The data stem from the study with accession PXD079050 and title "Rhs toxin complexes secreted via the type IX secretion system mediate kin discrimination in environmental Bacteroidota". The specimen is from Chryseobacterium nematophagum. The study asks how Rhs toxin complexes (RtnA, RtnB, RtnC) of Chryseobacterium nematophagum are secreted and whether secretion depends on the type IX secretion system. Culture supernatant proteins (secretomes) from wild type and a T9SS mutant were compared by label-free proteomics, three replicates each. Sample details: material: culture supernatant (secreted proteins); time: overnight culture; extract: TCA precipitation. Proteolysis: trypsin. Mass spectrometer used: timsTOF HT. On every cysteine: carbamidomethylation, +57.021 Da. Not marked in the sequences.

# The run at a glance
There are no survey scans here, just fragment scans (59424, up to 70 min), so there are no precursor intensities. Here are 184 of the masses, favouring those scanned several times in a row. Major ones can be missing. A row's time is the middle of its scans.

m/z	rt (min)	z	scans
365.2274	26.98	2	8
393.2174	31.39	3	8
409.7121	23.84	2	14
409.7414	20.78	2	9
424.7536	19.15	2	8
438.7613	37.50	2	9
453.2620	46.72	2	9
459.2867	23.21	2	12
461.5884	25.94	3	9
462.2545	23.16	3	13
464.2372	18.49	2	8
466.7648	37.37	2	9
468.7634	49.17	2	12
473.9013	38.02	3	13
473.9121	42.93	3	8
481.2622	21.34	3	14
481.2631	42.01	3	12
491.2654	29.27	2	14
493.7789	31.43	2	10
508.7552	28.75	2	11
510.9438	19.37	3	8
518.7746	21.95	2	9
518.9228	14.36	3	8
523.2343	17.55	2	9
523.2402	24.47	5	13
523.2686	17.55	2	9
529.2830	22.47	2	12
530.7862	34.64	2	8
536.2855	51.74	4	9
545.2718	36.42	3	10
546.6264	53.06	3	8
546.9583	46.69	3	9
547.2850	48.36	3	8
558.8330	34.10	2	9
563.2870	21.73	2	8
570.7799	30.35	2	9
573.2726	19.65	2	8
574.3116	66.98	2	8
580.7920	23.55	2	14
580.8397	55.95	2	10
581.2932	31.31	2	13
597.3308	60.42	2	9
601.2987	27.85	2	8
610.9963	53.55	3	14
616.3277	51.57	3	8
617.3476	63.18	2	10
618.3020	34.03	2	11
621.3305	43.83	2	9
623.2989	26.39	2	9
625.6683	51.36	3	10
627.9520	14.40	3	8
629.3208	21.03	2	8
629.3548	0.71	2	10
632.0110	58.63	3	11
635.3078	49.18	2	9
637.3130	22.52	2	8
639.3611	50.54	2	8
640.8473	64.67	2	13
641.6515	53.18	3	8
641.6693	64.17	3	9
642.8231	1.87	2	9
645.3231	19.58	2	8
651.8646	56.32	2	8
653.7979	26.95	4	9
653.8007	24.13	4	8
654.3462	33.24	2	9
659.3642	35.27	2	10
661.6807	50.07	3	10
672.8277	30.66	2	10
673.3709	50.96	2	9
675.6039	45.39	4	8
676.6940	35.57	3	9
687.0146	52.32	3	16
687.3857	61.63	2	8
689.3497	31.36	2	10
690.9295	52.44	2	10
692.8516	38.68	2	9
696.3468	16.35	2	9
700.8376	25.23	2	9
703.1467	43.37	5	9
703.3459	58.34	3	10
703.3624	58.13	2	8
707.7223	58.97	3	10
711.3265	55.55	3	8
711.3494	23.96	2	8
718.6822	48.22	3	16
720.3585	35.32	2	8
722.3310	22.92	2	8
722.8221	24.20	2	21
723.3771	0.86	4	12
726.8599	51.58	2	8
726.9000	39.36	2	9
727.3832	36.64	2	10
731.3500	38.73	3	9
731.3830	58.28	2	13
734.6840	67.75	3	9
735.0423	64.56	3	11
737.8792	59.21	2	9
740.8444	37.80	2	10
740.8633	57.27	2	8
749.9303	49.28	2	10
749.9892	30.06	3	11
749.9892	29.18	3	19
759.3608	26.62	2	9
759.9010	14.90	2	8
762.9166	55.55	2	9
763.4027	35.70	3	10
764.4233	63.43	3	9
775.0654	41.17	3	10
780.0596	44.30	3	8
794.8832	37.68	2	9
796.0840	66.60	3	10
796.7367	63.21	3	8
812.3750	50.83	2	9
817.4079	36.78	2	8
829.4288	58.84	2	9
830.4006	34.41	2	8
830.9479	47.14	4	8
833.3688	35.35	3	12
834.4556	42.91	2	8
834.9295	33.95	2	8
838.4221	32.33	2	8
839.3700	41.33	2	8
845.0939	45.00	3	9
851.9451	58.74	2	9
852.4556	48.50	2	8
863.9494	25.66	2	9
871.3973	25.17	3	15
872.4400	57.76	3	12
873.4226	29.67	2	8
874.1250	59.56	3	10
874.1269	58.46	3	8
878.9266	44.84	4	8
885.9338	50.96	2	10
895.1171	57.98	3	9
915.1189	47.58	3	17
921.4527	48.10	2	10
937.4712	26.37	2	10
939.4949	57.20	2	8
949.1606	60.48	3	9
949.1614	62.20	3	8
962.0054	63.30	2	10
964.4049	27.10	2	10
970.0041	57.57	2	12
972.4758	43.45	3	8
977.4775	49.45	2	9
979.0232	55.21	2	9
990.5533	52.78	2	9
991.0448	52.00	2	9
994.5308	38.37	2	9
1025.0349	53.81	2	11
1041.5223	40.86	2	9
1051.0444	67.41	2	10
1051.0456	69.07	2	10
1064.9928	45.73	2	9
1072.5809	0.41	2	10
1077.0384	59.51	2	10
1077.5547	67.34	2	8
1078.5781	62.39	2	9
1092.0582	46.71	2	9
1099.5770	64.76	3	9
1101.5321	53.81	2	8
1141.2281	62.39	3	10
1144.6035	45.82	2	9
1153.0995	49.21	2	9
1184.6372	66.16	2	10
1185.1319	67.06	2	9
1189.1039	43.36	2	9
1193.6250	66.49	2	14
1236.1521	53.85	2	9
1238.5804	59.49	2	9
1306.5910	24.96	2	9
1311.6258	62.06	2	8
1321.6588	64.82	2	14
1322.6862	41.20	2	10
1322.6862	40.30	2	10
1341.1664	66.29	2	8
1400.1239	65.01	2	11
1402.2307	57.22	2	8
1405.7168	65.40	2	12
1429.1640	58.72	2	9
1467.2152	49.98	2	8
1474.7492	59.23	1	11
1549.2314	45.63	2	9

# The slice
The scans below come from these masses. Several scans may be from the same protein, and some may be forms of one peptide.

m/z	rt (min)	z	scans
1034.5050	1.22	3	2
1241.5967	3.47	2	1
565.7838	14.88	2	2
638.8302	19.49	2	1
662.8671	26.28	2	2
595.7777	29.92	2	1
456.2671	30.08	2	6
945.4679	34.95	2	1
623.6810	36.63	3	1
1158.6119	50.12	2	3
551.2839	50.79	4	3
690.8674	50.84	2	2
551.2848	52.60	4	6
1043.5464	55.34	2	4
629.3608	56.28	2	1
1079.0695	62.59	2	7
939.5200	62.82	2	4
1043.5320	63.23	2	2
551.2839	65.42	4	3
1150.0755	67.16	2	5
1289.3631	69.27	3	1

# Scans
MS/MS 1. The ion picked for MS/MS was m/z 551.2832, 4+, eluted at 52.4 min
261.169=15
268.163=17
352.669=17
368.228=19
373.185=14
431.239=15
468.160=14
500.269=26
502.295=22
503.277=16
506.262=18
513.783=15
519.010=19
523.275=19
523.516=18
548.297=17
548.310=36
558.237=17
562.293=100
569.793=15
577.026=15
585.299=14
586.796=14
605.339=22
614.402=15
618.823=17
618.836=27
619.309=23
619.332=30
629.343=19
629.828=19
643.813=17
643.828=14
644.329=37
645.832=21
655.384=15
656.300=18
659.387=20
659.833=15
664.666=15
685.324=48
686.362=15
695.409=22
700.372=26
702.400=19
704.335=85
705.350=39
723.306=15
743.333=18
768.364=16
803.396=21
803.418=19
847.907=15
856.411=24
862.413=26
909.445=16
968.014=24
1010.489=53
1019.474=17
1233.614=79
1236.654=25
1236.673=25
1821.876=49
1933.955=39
Fragment assignments: no assignments
Proposed peptides: not identified

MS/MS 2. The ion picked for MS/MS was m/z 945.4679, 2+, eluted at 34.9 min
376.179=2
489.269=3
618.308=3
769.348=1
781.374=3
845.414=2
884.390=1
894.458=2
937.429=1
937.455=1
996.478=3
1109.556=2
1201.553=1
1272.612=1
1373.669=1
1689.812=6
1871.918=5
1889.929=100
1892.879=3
Fragment assignments: y3+ 376.179, y4+ 489.269, y5+ 618.308, y6+ 781.374, y7+ 894.458, y11+ 1373.669, y14+ 1689.812, y14++ 845.414, b7+ 769.348, b9+ 996.478, b10+ 1109.556, b11+ 1272.612, precursor+ 1889.929
Proposed peptides:
1) TVTQSHDNILYEIDNK | almost certain, 99%
Protein: Histidine kinase (D1632_08240, A0A3M7LBM3)

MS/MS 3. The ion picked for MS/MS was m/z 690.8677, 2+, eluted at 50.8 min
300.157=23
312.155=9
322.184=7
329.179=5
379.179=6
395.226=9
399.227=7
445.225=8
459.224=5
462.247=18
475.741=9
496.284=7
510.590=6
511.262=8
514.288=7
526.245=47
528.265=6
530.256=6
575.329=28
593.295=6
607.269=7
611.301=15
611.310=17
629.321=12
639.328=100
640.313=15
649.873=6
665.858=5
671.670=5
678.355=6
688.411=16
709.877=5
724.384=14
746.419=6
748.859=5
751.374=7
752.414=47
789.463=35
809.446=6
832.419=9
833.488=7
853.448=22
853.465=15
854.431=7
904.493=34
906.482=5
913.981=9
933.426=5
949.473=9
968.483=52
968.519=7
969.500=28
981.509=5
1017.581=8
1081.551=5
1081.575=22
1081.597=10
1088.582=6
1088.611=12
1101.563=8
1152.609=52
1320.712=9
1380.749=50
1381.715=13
Fragment assignments: y3+ 379.179, y4+ 526.245, y5+ 639.328, y6+ 752.414, y7+ 853.465, y8+ 968.483, y9+ 1081.575, y10+ 1152.609, b3+ 300.157, b5+ 528.265, b6+ 629.321, y4-CH4SO+ 462.247, y5-CH4SO+ 575.329, y6-CH4SO+ 688.411, y7-CH4SO+ 789.463, y8-CH4SO+ 904.493, y8-H2O++ 475.741, y9-CH4SO+ 1017.581, y10-CH4SO+ 1088.611, b4-H2O+ 395.226, b6-H2O+ 611.301, b7-H2O+ 724.384, int VALN[Deamidated] 399.227
Proposed peptides:
1) EVALN[Deamidated]TIIFM[Oxidation]GR | almost certain, 99%
Protein: Antithrombin-III (SERPINC1, P41361, Bos taurus), a common contaminant

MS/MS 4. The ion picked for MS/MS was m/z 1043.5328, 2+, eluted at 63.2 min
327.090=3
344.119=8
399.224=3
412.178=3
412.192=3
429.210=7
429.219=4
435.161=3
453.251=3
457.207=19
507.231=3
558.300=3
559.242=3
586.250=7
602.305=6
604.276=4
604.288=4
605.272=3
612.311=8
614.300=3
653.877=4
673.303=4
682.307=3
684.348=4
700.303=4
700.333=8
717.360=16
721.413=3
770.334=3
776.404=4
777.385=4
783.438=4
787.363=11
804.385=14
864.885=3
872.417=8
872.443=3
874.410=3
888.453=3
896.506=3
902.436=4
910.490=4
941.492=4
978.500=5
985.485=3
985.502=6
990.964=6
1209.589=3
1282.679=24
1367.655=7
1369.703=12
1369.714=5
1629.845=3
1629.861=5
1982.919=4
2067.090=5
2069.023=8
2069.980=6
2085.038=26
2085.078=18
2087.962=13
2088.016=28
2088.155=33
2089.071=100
Fragment assignments: y6+ 684.348, y8+ 872.417, y9+ 985.502, y12+ 1282.679, y13+ 1369.703, y15+ 1629.861, b3+ 344.119, b4+ 457.207, b5+ 604.276, b6+ 717.360, b7+ 804.385, b3-NH3+ 327.090, b6-NH3+ 700.333, b7-NH3+ 787.363, a4+ 429.210
Proposed peptides:
1) NDNIFLSPLSISTAFAM[Oxidation]TK | highly likely, 90%
Protein: Antithrombin-III (SERPINC1, P41361, Bos taurus), a common contaminant

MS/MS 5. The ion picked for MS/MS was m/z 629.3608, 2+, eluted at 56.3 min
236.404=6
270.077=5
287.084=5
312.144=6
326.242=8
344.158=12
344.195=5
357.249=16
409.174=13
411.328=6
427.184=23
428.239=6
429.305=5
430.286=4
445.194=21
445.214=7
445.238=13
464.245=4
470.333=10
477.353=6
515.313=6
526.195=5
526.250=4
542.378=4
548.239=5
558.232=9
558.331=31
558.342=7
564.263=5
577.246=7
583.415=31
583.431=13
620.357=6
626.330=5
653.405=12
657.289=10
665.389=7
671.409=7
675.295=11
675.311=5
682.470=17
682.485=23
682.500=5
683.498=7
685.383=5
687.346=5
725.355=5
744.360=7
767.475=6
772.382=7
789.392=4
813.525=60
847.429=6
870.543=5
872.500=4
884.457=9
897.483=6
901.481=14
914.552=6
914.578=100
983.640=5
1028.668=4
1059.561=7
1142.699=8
Fragment assignments: y3+ 357.249, y4+ 470.333, y5+ 583.415, y6+ 682.485, y7+ 813.525, y8+ 914.578, y10+ 1142.699, b4+ 445.194, b6+ 675.295, b8+ 901.481, b4-H2O+ 427.184, b5-H2O+ 558.232, b6-H2O+ 657.289, precursor-H2O++ 620.357, int VLI 326.242
Proposed peptides:
1) DDITMVLILPK | almost certain, 99%
Protein: Antithrombin-III (SERPINC1, P41361, Bos taurus), a common contaminant

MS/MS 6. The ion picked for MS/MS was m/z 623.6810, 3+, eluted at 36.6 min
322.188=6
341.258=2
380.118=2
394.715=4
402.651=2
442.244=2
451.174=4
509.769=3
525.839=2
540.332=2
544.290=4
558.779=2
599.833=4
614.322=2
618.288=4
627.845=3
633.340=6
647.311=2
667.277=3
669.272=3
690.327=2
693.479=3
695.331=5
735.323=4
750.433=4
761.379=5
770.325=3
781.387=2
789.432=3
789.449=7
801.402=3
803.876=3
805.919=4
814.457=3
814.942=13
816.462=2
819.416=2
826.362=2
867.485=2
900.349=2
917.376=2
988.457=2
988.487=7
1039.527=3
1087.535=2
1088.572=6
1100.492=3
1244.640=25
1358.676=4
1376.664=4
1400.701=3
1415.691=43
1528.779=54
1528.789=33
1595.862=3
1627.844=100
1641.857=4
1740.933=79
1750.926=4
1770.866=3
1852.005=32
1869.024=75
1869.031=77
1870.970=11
Fragment assignments: y5+ 633.340, y8+ 988.487, y9+ 1087.535, y11+ 1358.676, y12+ 1415.691, y13+ 1528.779, y14+ 1627.844, y15+ 1740.933, b3+ 341.258, b14+ 1595.862, y14-NH3++ 805.919, b14-H2O++ 789.432, precursor+ 1869.031, int LGDR 442.244
Proposed peptides:
1) KLVLGDRVPEEVEMVR | almost certain, 98%
Protein: Histidine kinase (D1632_08240, A0A3M7LBM3)

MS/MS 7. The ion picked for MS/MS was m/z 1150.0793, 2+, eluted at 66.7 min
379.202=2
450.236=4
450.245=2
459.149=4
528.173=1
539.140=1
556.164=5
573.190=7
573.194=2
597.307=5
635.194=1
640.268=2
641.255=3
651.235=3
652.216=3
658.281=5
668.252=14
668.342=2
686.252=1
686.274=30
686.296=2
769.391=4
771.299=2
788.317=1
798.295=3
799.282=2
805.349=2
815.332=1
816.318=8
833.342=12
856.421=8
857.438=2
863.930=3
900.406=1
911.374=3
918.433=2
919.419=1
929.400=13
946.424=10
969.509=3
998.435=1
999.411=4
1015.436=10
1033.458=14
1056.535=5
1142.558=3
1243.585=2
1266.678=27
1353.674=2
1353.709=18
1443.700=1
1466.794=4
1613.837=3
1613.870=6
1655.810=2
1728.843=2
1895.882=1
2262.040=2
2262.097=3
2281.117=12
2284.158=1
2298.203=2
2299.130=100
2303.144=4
Fragment assignments: y3+ 379.202, y4+ 450.236, y5+ 597.307, y6+ 668.342, y7+ 769.391, y8+ 856.421, y9+ 969.509, y10+ 1056.535, y12+ 1266.678, y13+ 1353.709, y14+ 1466.794, y15+ 1613.870, b4+ 459.149, b5+ 573.190, b6+ 686.274, b7+ 833.342, b8+ 946.424, b9+ 1033.458, b11+ 1243.585, b13+ 1443.700, b5-NH3+ 556.164, b7-H2O+ 815.332, b7-NH3+ 816.318, b8-NH3+ 929.400, b9-H2O+ 1015.436, a6+ 658.281, a7+ 805.349, a8+ 918.433, precursor+ 2299.130
Proposed peptides:
1) NN[Deamidated]NDNIFLSPLSISTAFAMTK | less likely, 35%
2) N[Deamidated]NNDNIFLSPLSISTAFAMTK | less likely, 30%
3) NNN[Deamidated]DNIFLSPLSISTAFAMTK | less likely, 30%
Protein: Antithrombin-III (SERPINC1, P41361, Bos taurus), a common contaminant

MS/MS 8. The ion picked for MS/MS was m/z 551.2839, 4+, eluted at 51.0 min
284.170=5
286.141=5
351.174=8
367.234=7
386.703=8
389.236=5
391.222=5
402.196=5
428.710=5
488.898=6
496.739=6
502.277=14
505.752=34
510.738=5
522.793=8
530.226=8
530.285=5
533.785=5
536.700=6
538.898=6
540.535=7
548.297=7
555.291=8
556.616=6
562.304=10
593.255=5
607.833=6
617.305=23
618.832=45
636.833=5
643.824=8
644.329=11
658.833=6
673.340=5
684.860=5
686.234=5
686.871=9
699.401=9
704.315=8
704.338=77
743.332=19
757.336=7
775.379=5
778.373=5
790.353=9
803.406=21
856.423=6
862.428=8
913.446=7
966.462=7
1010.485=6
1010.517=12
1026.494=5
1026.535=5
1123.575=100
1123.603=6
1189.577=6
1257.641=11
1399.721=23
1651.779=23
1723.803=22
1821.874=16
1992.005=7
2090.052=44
Fragment assignments: no assignments
Proposed peptides: no reliable match

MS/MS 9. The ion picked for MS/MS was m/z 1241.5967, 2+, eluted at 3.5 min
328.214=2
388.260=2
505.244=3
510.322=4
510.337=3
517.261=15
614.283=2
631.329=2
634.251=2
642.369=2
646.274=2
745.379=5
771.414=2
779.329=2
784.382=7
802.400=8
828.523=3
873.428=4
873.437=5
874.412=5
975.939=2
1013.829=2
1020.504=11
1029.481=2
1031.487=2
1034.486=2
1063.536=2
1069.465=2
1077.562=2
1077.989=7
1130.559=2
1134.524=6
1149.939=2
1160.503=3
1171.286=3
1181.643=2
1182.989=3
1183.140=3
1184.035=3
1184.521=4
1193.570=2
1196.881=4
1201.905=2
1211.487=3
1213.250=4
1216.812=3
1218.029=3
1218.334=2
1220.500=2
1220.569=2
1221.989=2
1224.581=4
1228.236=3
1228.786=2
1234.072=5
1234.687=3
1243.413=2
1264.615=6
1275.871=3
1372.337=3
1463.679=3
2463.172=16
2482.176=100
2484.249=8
Fragment assignments: y5+ 517.261, y7+ 745.379, y8+ 802.400, y9+ 873.428, y10+ 1020.504, y12+ 1264.615, y19++ 1034.486, y20++ 1077.989, y21++ 1134.524, b6+ 642.369, b7+ 771.414, y8-H2O+ 784.382, y20-NH3++ 1069.465, b5-H2O+ 510.322, precursor+ 2482.176
Proposed peptides:
1) TILSINESDNMMIFAGDLPEGSK | almost certain, 99%
Protein: Histidine kinase (D1632_08240, A0A3M7LBM3)

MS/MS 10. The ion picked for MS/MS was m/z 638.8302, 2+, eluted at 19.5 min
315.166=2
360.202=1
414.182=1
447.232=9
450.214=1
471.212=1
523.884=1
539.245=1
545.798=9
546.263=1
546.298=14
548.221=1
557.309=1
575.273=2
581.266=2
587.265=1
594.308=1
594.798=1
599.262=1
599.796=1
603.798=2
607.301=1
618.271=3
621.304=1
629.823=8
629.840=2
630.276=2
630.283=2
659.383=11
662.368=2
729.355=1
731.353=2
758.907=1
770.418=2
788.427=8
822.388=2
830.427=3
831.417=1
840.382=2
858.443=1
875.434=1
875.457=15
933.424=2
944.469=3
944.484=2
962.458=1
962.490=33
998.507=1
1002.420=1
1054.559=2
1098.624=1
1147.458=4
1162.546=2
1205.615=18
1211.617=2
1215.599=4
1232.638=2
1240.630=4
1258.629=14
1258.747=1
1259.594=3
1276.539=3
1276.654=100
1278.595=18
Fragment assignments: y3+ 360.202, y4+ 447.232, y5+ 546.298, y6+ 659.383, y7+ 788.427, y8+ 875.457, y9+ 962.490, y10++ 545.798, y11+ 1205.615, b3+ 315.166, b6+ 618.271, b7+ 731.353, b8+ 830.427, y7-H2O+ 770.418, y8-NH3+ 858.443, y9-H2O+ 944.484, y11-H2O++ 594.308, y11-NH3++ 594.798, precursor-H2O++ 629.823, precursor+ 1276.654
Proposed peptides:
1) AN[Deamidated]KSSELVSANR | almost certain, 98%
Protein: Antithrombin-III (SERPINC1, P41361, Bos taurus), a common contaminant

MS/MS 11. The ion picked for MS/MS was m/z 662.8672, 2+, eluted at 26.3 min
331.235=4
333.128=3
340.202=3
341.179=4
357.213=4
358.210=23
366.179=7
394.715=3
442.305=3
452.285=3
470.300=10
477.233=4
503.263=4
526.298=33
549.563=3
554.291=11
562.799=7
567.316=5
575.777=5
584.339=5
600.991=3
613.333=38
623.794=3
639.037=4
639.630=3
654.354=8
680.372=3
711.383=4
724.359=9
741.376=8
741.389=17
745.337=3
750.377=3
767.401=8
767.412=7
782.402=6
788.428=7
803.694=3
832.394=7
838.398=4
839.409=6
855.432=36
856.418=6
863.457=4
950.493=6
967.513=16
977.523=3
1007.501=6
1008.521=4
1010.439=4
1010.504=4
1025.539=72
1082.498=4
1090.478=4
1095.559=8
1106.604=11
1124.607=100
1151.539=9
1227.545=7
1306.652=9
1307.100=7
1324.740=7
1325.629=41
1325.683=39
Fragment assignments: y3+ 358.210, y5+ 526.298, y6+ 613.333, y7+ 741.389, y8+ 855.432, y10+ 1025.539, y11+ 1124.607, b4+ 357.213, b5+ 470.300, b6+ 584.339, b10+ 967.513, y3-NH3+ 341.179, y7-NH3+ 724.359, y8-NH3+ 838.398, y10-NH3+ 1008.521, y11-H2O+ 1106.604, y11-NH3++ 554.291, b5-H2O+ 452.285, b6-NH3+ 567.316, b8-NH3+ 782.402, b10-NH3+ 950.493, a5+ 442.305, precursor-NH3++ 654.354
Proposed peptides:
1) TVVGLNQSPAPNK | almost certain, 99%
Protein: Histidine kinase (D1632_08240, A0A3M7LBM3)

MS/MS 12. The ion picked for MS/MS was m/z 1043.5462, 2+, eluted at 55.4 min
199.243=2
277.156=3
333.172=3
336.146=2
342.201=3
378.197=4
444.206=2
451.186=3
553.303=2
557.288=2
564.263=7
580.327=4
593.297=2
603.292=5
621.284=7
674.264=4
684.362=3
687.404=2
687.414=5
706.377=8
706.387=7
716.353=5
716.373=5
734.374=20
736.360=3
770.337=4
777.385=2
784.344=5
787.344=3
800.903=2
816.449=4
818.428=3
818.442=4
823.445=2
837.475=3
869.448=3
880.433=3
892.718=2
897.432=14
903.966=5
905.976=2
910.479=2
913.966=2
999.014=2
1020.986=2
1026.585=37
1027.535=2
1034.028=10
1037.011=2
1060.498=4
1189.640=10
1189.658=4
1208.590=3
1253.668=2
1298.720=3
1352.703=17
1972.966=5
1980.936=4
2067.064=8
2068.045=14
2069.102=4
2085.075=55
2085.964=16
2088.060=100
Fragment assignments: y3+ 333.172, y6+ 687.404, y7+ 816.449, y9+ 1026.585, y10+ 1189.640, y11+ 1352.703, y17+ 1972.966, b2+ 277.156, b3+ 378.197, b5+ 564.263, b6+ 621.284, b7+ 734.374, b8+ 897.432, b9+ 1060.498, y5-NH3+ 557.288, b7-H2O+ 716.353, a7+ 706.377
Proposed peptides:
1) IYTADGIYYPLELQLEGK | almost certain, 99%
Protein: Methionyl-tRNA formyltransferase (fmt, A0A3M7TIE9)

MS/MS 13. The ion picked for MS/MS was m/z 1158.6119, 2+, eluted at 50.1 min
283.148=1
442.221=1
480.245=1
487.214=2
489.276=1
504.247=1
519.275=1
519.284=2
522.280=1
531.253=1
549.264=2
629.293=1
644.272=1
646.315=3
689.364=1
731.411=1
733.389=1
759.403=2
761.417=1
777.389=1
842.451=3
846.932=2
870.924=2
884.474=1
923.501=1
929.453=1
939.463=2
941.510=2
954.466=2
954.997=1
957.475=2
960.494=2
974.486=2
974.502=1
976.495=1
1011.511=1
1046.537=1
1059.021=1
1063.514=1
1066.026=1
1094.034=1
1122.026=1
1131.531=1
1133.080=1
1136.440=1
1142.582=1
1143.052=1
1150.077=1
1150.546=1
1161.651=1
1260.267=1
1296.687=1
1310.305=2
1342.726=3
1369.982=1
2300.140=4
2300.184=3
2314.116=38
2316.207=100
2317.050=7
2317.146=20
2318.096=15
Fragment assignments: y5+ 519.275, y9+ 960.494, y13+ 1342.726, y17++ 884.474, b5+ 549.264, b6+ 646.315, b7+ 759.403, b9+ 974.486, b11+ 1142.582, b5-H2O+ 531.253, b6-NH3+ 629.293, b9-NH3+ 957.475, precursor-NH3++ 1150.077, precursor+ 2316.207
Proposed peptides:
1) LGTYNPITNPATIDLNVDSAVK | highly likely, 90%
Protein: Small ribosomal subunit protein bS16 (rpsP, A0A3M7LAQ3)

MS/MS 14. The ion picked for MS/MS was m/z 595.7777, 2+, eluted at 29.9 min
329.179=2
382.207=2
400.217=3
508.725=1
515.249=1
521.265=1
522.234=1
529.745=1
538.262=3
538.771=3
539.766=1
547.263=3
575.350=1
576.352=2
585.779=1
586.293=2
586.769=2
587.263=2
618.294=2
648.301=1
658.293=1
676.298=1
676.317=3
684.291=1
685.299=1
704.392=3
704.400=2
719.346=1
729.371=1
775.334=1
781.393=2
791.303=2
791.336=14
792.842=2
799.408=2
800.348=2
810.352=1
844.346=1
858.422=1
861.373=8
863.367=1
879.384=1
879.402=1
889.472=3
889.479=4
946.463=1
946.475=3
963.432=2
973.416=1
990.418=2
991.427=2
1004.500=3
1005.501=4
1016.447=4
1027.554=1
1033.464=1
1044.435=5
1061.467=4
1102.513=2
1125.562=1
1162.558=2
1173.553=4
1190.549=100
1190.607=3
Fragment assignments: y7+ 963.432, b4+ 538.262, b6+ 800.348, b8+ 1016.447, precursor-H2O++ 586.769, precursor-NH3++ 587.263, precursor+ 1190.549
Proposed peptides:
1) INYFDFSER | about even, 40%
Protein: Uncharacterized protein (D1631_01925, A0A3M7TJG1), if the peptide is right

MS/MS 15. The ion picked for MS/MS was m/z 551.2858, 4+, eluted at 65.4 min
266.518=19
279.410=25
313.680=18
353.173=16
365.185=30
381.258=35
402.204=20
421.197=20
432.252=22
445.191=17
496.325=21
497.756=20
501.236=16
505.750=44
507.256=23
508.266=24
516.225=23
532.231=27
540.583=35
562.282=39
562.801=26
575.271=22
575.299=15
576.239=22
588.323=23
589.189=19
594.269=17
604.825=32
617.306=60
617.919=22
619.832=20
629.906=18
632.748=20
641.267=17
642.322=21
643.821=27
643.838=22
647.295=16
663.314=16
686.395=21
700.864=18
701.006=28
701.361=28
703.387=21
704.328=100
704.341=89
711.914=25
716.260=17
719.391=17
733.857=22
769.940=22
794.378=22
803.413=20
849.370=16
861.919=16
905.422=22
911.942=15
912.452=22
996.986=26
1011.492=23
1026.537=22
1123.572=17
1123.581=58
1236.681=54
Fragment assignments: y5+ 617.306, y6+ 704.341, y7+ 803.413, y7++ 402.204, y15++ 861.919, b11+ 1123.572, b11++ 562.282, b12+ 1236.681
Proposed peptides:
1) LPGIVAEGRS[Formyl]DLYVSDAFHK | less likely, 25%
2) [Formyl]-LPGIVAEGRSDLYVSDAFHK | less likely, 10%
Protein: Antithrombin-III (SERPINC1, P41361, Bos taurus), a common contaminant, if the peptide is right

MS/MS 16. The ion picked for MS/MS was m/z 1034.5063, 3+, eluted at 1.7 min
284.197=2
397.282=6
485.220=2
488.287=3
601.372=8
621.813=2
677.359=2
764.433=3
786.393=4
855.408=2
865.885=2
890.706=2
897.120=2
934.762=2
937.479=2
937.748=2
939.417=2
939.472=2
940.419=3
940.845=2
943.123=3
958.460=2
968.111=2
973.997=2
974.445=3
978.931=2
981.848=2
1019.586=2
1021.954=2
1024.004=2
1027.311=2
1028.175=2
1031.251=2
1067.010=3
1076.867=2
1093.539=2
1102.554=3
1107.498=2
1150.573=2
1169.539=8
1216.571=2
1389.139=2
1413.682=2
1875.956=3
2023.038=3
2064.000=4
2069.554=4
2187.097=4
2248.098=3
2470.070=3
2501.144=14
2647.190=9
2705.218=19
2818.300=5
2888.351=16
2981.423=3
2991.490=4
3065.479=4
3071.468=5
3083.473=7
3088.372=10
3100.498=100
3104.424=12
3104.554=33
Fragment assignments: y21++ 1169.539, y22+ 2501.144, y24+ 2705.218, y25+ 2818.300, b3+ 284.197, b4+ 397.282, b6+ 601.372, b7+ 764.433, b18-H2O++ 973.997, b21-NH3+ 2248.098
Proposed peptides:
1) IVAIGFYGENLELSHSSFGGWESFGLER | about even, 60%
Protein: Histidine kinase (D1632_08240, A0A3M7LBM3), if the peptide is right

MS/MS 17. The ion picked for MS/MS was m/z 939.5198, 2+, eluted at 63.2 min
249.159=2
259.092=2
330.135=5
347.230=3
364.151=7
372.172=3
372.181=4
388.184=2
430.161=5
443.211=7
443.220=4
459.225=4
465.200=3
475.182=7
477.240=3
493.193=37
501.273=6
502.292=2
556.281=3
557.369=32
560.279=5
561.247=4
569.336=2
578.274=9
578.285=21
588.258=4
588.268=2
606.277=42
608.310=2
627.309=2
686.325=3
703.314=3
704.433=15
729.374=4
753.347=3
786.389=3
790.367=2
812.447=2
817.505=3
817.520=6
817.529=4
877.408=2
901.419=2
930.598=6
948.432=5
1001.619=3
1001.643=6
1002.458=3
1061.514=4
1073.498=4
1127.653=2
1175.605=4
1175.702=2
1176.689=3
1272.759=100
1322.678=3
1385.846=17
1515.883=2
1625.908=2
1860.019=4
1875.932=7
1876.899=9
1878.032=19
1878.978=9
Fragment assignments: y3+ 347.230, y5+ 557.369, y6+ 704.433, y7+ 817.520, y8+ 930.598, y9+ 1001.643, y11+ 1175.702, y12+ 1272.759, y13+ 1385.846, b3+ 364.151, b4+ 493.193, b5+ 606.277, b7+ 790.367, b9+ 948.432, b10+ 1061.514, y15-H2O+ 1625.908, b4-H2O+ 475.182, b5-H2O+ 588.268, a4+ 465.200, a5+ 578.285, precursor+ 1878.032, int EE 259.092, int AEEL 443.211
Proposed peptides:
1) YAEELPSSALLFPLSLK | almost certain, 99%
Protein: Histidine kinase (D1632_08240, A0A3M7LBM3)

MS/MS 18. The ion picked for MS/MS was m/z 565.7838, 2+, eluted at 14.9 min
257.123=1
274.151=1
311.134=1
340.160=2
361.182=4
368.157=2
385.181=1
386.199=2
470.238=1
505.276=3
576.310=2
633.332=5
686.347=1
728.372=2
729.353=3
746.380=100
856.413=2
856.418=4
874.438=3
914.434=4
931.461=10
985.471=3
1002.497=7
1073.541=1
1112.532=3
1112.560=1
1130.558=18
Fragment assignments: y6+ 746.380, y7+ 874.438, b3+ 257.123, b4+ 385.181, y6-H2O+ 728.372, y6-NH3+ 729.353, y7-H2O+ 856.418, b4-NH3+ 368.157, precursor+ 1130.558
Proposed peptides:
1) AANQDEAKQR | about even, 55%
Protein: Amino acid adenylation domain-containing protein (D1631_14565, A0A3M7TJ74), if the peptide is right

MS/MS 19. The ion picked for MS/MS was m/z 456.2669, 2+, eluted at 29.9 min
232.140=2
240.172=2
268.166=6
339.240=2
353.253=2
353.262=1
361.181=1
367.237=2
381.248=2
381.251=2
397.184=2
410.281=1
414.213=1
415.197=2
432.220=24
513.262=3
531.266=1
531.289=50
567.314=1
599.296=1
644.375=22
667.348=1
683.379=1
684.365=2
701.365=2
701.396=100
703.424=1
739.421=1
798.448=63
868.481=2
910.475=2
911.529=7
Fragment assignments: y2+ 232.140, y3+ 361.181, y4+ 432.220, y5+ 531.289, y6+ 644.375, y7+ 701.396, y8+ 798.448, b3+ 268.166, b4+ 381.251, y4-H2O+ 414.213, y4-NH3+ 415.197, y7-H2O+ 683.379, y7-NH3+ 684.365, a3+ 240.172, a4+ 353.253, precursor+ 911.529, int PGIV 367.237, int PGIVAE 567.314
Proposed peptides:
1) LPGIVAEGR | almost certain, 99%
Protein: Antithrombin-III (SERPINC1, P41361, Bos taurus), a common contaminant

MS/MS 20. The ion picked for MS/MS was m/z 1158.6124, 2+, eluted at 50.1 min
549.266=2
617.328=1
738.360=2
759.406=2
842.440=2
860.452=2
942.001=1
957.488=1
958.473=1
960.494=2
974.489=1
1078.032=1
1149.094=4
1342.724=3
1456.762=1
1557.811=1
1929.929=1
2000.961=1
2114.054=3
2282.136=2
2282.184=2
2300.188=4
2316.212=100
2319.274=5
The same precursor as scan 13 and at about the same time. Shared peaks include that scan's b5+, b7+, b9+, y9+ and y13+.
Fragment assignments: y9+ 960.494, y13+ 1342.724, y14+ 1456.762, y15+ 1557.811, b5+ 549.266, b7+ 759.406, b8+ 860.452, b9+ 974.489, b8-H2O+ 842.440, precursor+ 2316.212
Proposed peptides:
1) LGTYNPITNPATIDLNVDSAVK | about even, 60%
Protein: Small ribosomal subunit protein bS16 (rpsP, A0A3M7LAQ3), if the peptide is right

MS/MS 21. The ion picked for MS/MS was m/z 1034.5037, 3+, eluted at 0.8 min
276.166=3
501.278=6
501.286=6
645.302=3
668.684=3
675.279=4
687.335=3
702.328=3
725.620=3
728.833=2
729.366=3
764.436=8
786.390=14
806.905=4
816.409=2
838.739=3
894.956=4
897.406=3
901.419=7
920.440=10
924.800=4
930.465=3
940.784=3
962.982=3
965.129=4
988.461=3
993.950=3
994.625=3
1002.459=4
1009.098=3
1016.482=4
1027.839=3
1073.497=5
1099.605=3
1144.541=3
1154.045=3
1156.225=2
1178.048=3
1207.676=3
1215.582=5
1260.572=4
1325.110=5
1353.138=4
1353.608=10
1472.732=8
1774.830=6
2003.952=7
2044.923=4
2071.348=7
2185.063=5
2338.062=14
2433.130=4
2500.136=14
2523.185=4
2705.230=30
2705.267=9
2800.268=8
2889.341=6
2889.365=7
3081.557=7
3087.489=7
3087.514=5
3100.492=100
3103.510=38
Fragment assignments: y21+ 2338.062, y24+ 2705.230, y24++ 1353.138, y26+ 2889.341, b7+ 764.436, y12-H2O+ 1353.608, y25-H2O+ 2800.268, b19-H2O+ 2003.952
Proposed peptides:
1) IVAIGFYGENLELSHSSFGGWESFGLER | about even, 60%
Protein: Histidine kinase (D1632_08240, A0A3M7LBM3), if the peptide is right

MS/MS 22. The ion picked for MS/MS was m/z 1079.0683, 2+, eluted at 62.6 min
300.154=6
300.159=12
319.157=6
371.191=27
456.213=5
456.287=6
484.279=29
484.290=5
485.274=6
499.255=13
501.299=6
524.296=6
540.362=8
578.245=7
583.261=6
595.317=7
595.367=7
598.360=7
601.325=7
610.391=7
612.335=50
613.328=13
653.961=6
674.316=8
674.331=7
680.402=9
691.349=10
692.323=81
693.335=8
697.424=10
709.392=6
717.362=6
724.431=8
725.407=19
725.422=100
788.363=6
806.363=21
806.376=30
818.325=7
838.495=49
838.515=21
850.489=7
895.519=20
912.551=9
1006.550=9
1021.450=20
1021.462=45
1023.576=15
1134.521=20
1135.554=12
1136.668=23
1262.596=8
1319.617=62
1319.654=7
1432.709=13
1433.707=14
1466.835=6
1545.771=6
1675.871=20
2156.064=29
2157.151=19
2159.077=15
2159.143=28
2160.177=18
Fragment assignments: no assignments
Proposed peptides: none found
Some peaks fit a peptide that may have been co-isolated: DAIALQILGQISQNPEFNGK (2+, m/z 1078.58): b3+ 300.154, b4+ 371.191, b5+ 484.279, b6+ 612.335, b7+ 725.422, b9+ 895.519, b11+ 1136.668

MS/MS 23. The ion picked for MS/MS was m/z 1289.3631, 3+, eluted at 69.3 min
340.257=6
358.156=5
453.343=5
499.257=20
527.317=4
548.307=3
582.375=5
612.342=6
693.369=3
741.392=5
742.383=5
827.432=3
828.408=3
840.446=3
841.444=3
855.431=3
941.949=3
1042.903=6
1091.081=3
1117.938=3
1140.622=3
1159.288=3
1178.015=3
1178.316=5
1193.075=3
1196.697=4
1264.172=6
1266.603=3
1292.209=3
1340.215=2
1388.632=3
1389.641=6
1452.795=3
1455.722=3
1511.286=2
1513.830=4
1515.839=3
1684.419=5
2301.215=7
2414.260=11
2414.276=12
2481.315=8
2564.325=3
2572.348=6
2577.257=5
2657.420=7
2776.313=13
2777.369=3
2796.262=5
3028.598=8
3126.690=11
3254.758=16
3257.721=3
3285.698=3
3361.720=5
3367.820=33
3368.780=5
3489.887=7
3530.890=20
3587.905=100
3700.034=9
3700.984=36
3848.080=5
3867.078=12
Fragment assignments: y4+ 499.257, y5+ 612.342, y6+ 741.392, y7+ 840.446, y12+ 1452.795, y21+ 2481.315, b3+ 340.257, b4+ 453.343, b5+ 582.375, b20+ 2301.215, b21+ 2414.276, b22++ 1264.172, b26++ 1513.830, b28+ 3254.758, b29+ 3367.820, b29++ 1684.419, b30+ 3530.890, b31+ 3587.905, b32+ 3700.984
Proposed peptides:
1) LLIIEVDDLDFVEKPEDFGLILEKIEVELYGLF | highly likely, 90%
Protein: Deoxynucleoside kinase (D1631_12680, A0A3M7TKJ7)

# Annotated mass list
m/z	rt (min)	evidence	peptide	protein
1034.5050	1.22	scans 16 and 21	IVAIGFYGENLELSHSSFGGWESFGLER (uncertain)	Histidine kinase (A0A3M7LBM3), if the peptide is right
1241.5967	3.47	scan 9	TILSINESDNMMIFAGDLPEGSK	Histidine kinase (A0A3M7LBM3)
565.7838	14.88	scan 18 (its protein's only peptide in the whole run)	AANQDEAKQR (uncertain)	Amino acid adenylation domain-containing protein (A0A3M7TJ74), if the peptide is right (rests on one peptide)
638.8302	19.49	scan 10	AN[Deamidated]KSSELVSANR	SERPINC1 of Bos taurus, a contaminant
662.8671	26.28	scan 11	TVVGLNQSPAPNK	Histidine kinase (A0A3M7LBM3)
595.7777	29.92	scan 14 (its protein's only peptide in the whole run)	INYFDFSER (only a guess)	Uncharacterized protein (A0A3M7TJG1), if the peptide is right (rests on one peptide)
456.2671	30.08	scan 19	LPGIVAEGR	SERPINC1 of Bos taurus, a contaminant
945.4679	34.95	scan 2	TVTQSHDNILYEIDNK	Histidine kinase (A0A3M7LBM3)
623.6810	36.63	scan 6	KLVLGDRVPEEVEMVR	Histidine kinase (A0A3M7LBM3)
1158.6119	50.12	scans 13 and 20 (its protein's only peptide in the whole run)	LGTYNPITNPATIDLNVDSAVK	rpsP (rests on one peptide)
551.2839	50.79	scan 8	unassigned	-
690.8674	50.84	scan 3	EVALN[Deamidated]TIIFM[Oxidation]GR	SERPINC1 of Bos taurus, a contaminant
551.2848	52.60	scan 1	unassigned	-
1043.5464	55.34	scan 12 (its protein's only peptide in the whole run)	IYTADGIYYPLELQLEGK	fmt (rests on one peptide)
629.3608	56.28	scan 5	DDITMVLILPK	SERPINC1 of Bos taurus, a contaminant
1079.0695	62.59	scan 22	unassigned	-
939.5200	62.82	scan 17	YAEELPSSALLFPLSLK	Histidine kinase (A0A3M7LBM3)
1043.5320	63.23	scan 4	NDNIFLSPLSISTAFAM[Oxidation]TK	SERPINC1 of Bos taurus, a contaminant
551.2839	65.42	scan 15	LPGIVAEGRS[Formyl]DLYVSDAFHK (only a guess)	SERPINC1 of Bos taurus, a contaminant, if the peptide is right
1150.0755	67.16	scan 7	NN[Deamidated]NDNIFLSPLSISTAFAMTK (site uncertain)	SERPINC1 of Bos taurus, a contaminant
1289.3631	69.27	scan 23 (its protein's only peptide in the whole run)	LLIIEVDDLDFVEKPEDFGLILEKIEVELYGLF	Deoxynucleoside kinase (A0A3M7TKJ7) (rests on one peptide)

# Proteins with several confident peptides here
- Scans 2, 6, 9, 11 and 17: 5 peptides of Histidine kinase (D1632_08240, A0A3M7LBM3). These scans cover residues 162-174, 203-218, 231-247, 258-280 and 322-337 of its 380 residues. Scans 16 and 21 may belong here too.
- Scans 3, 4, 5, 7, 10 and 19: 6 peptides of Antithrombin-III (SERPINC1, P41361, Bos taurus), a common contaminant. These scans cover residues 104-124, 167-178, 310-320, 384-392 and 447-458 of its 465 residues. Scan 15 may belong here too.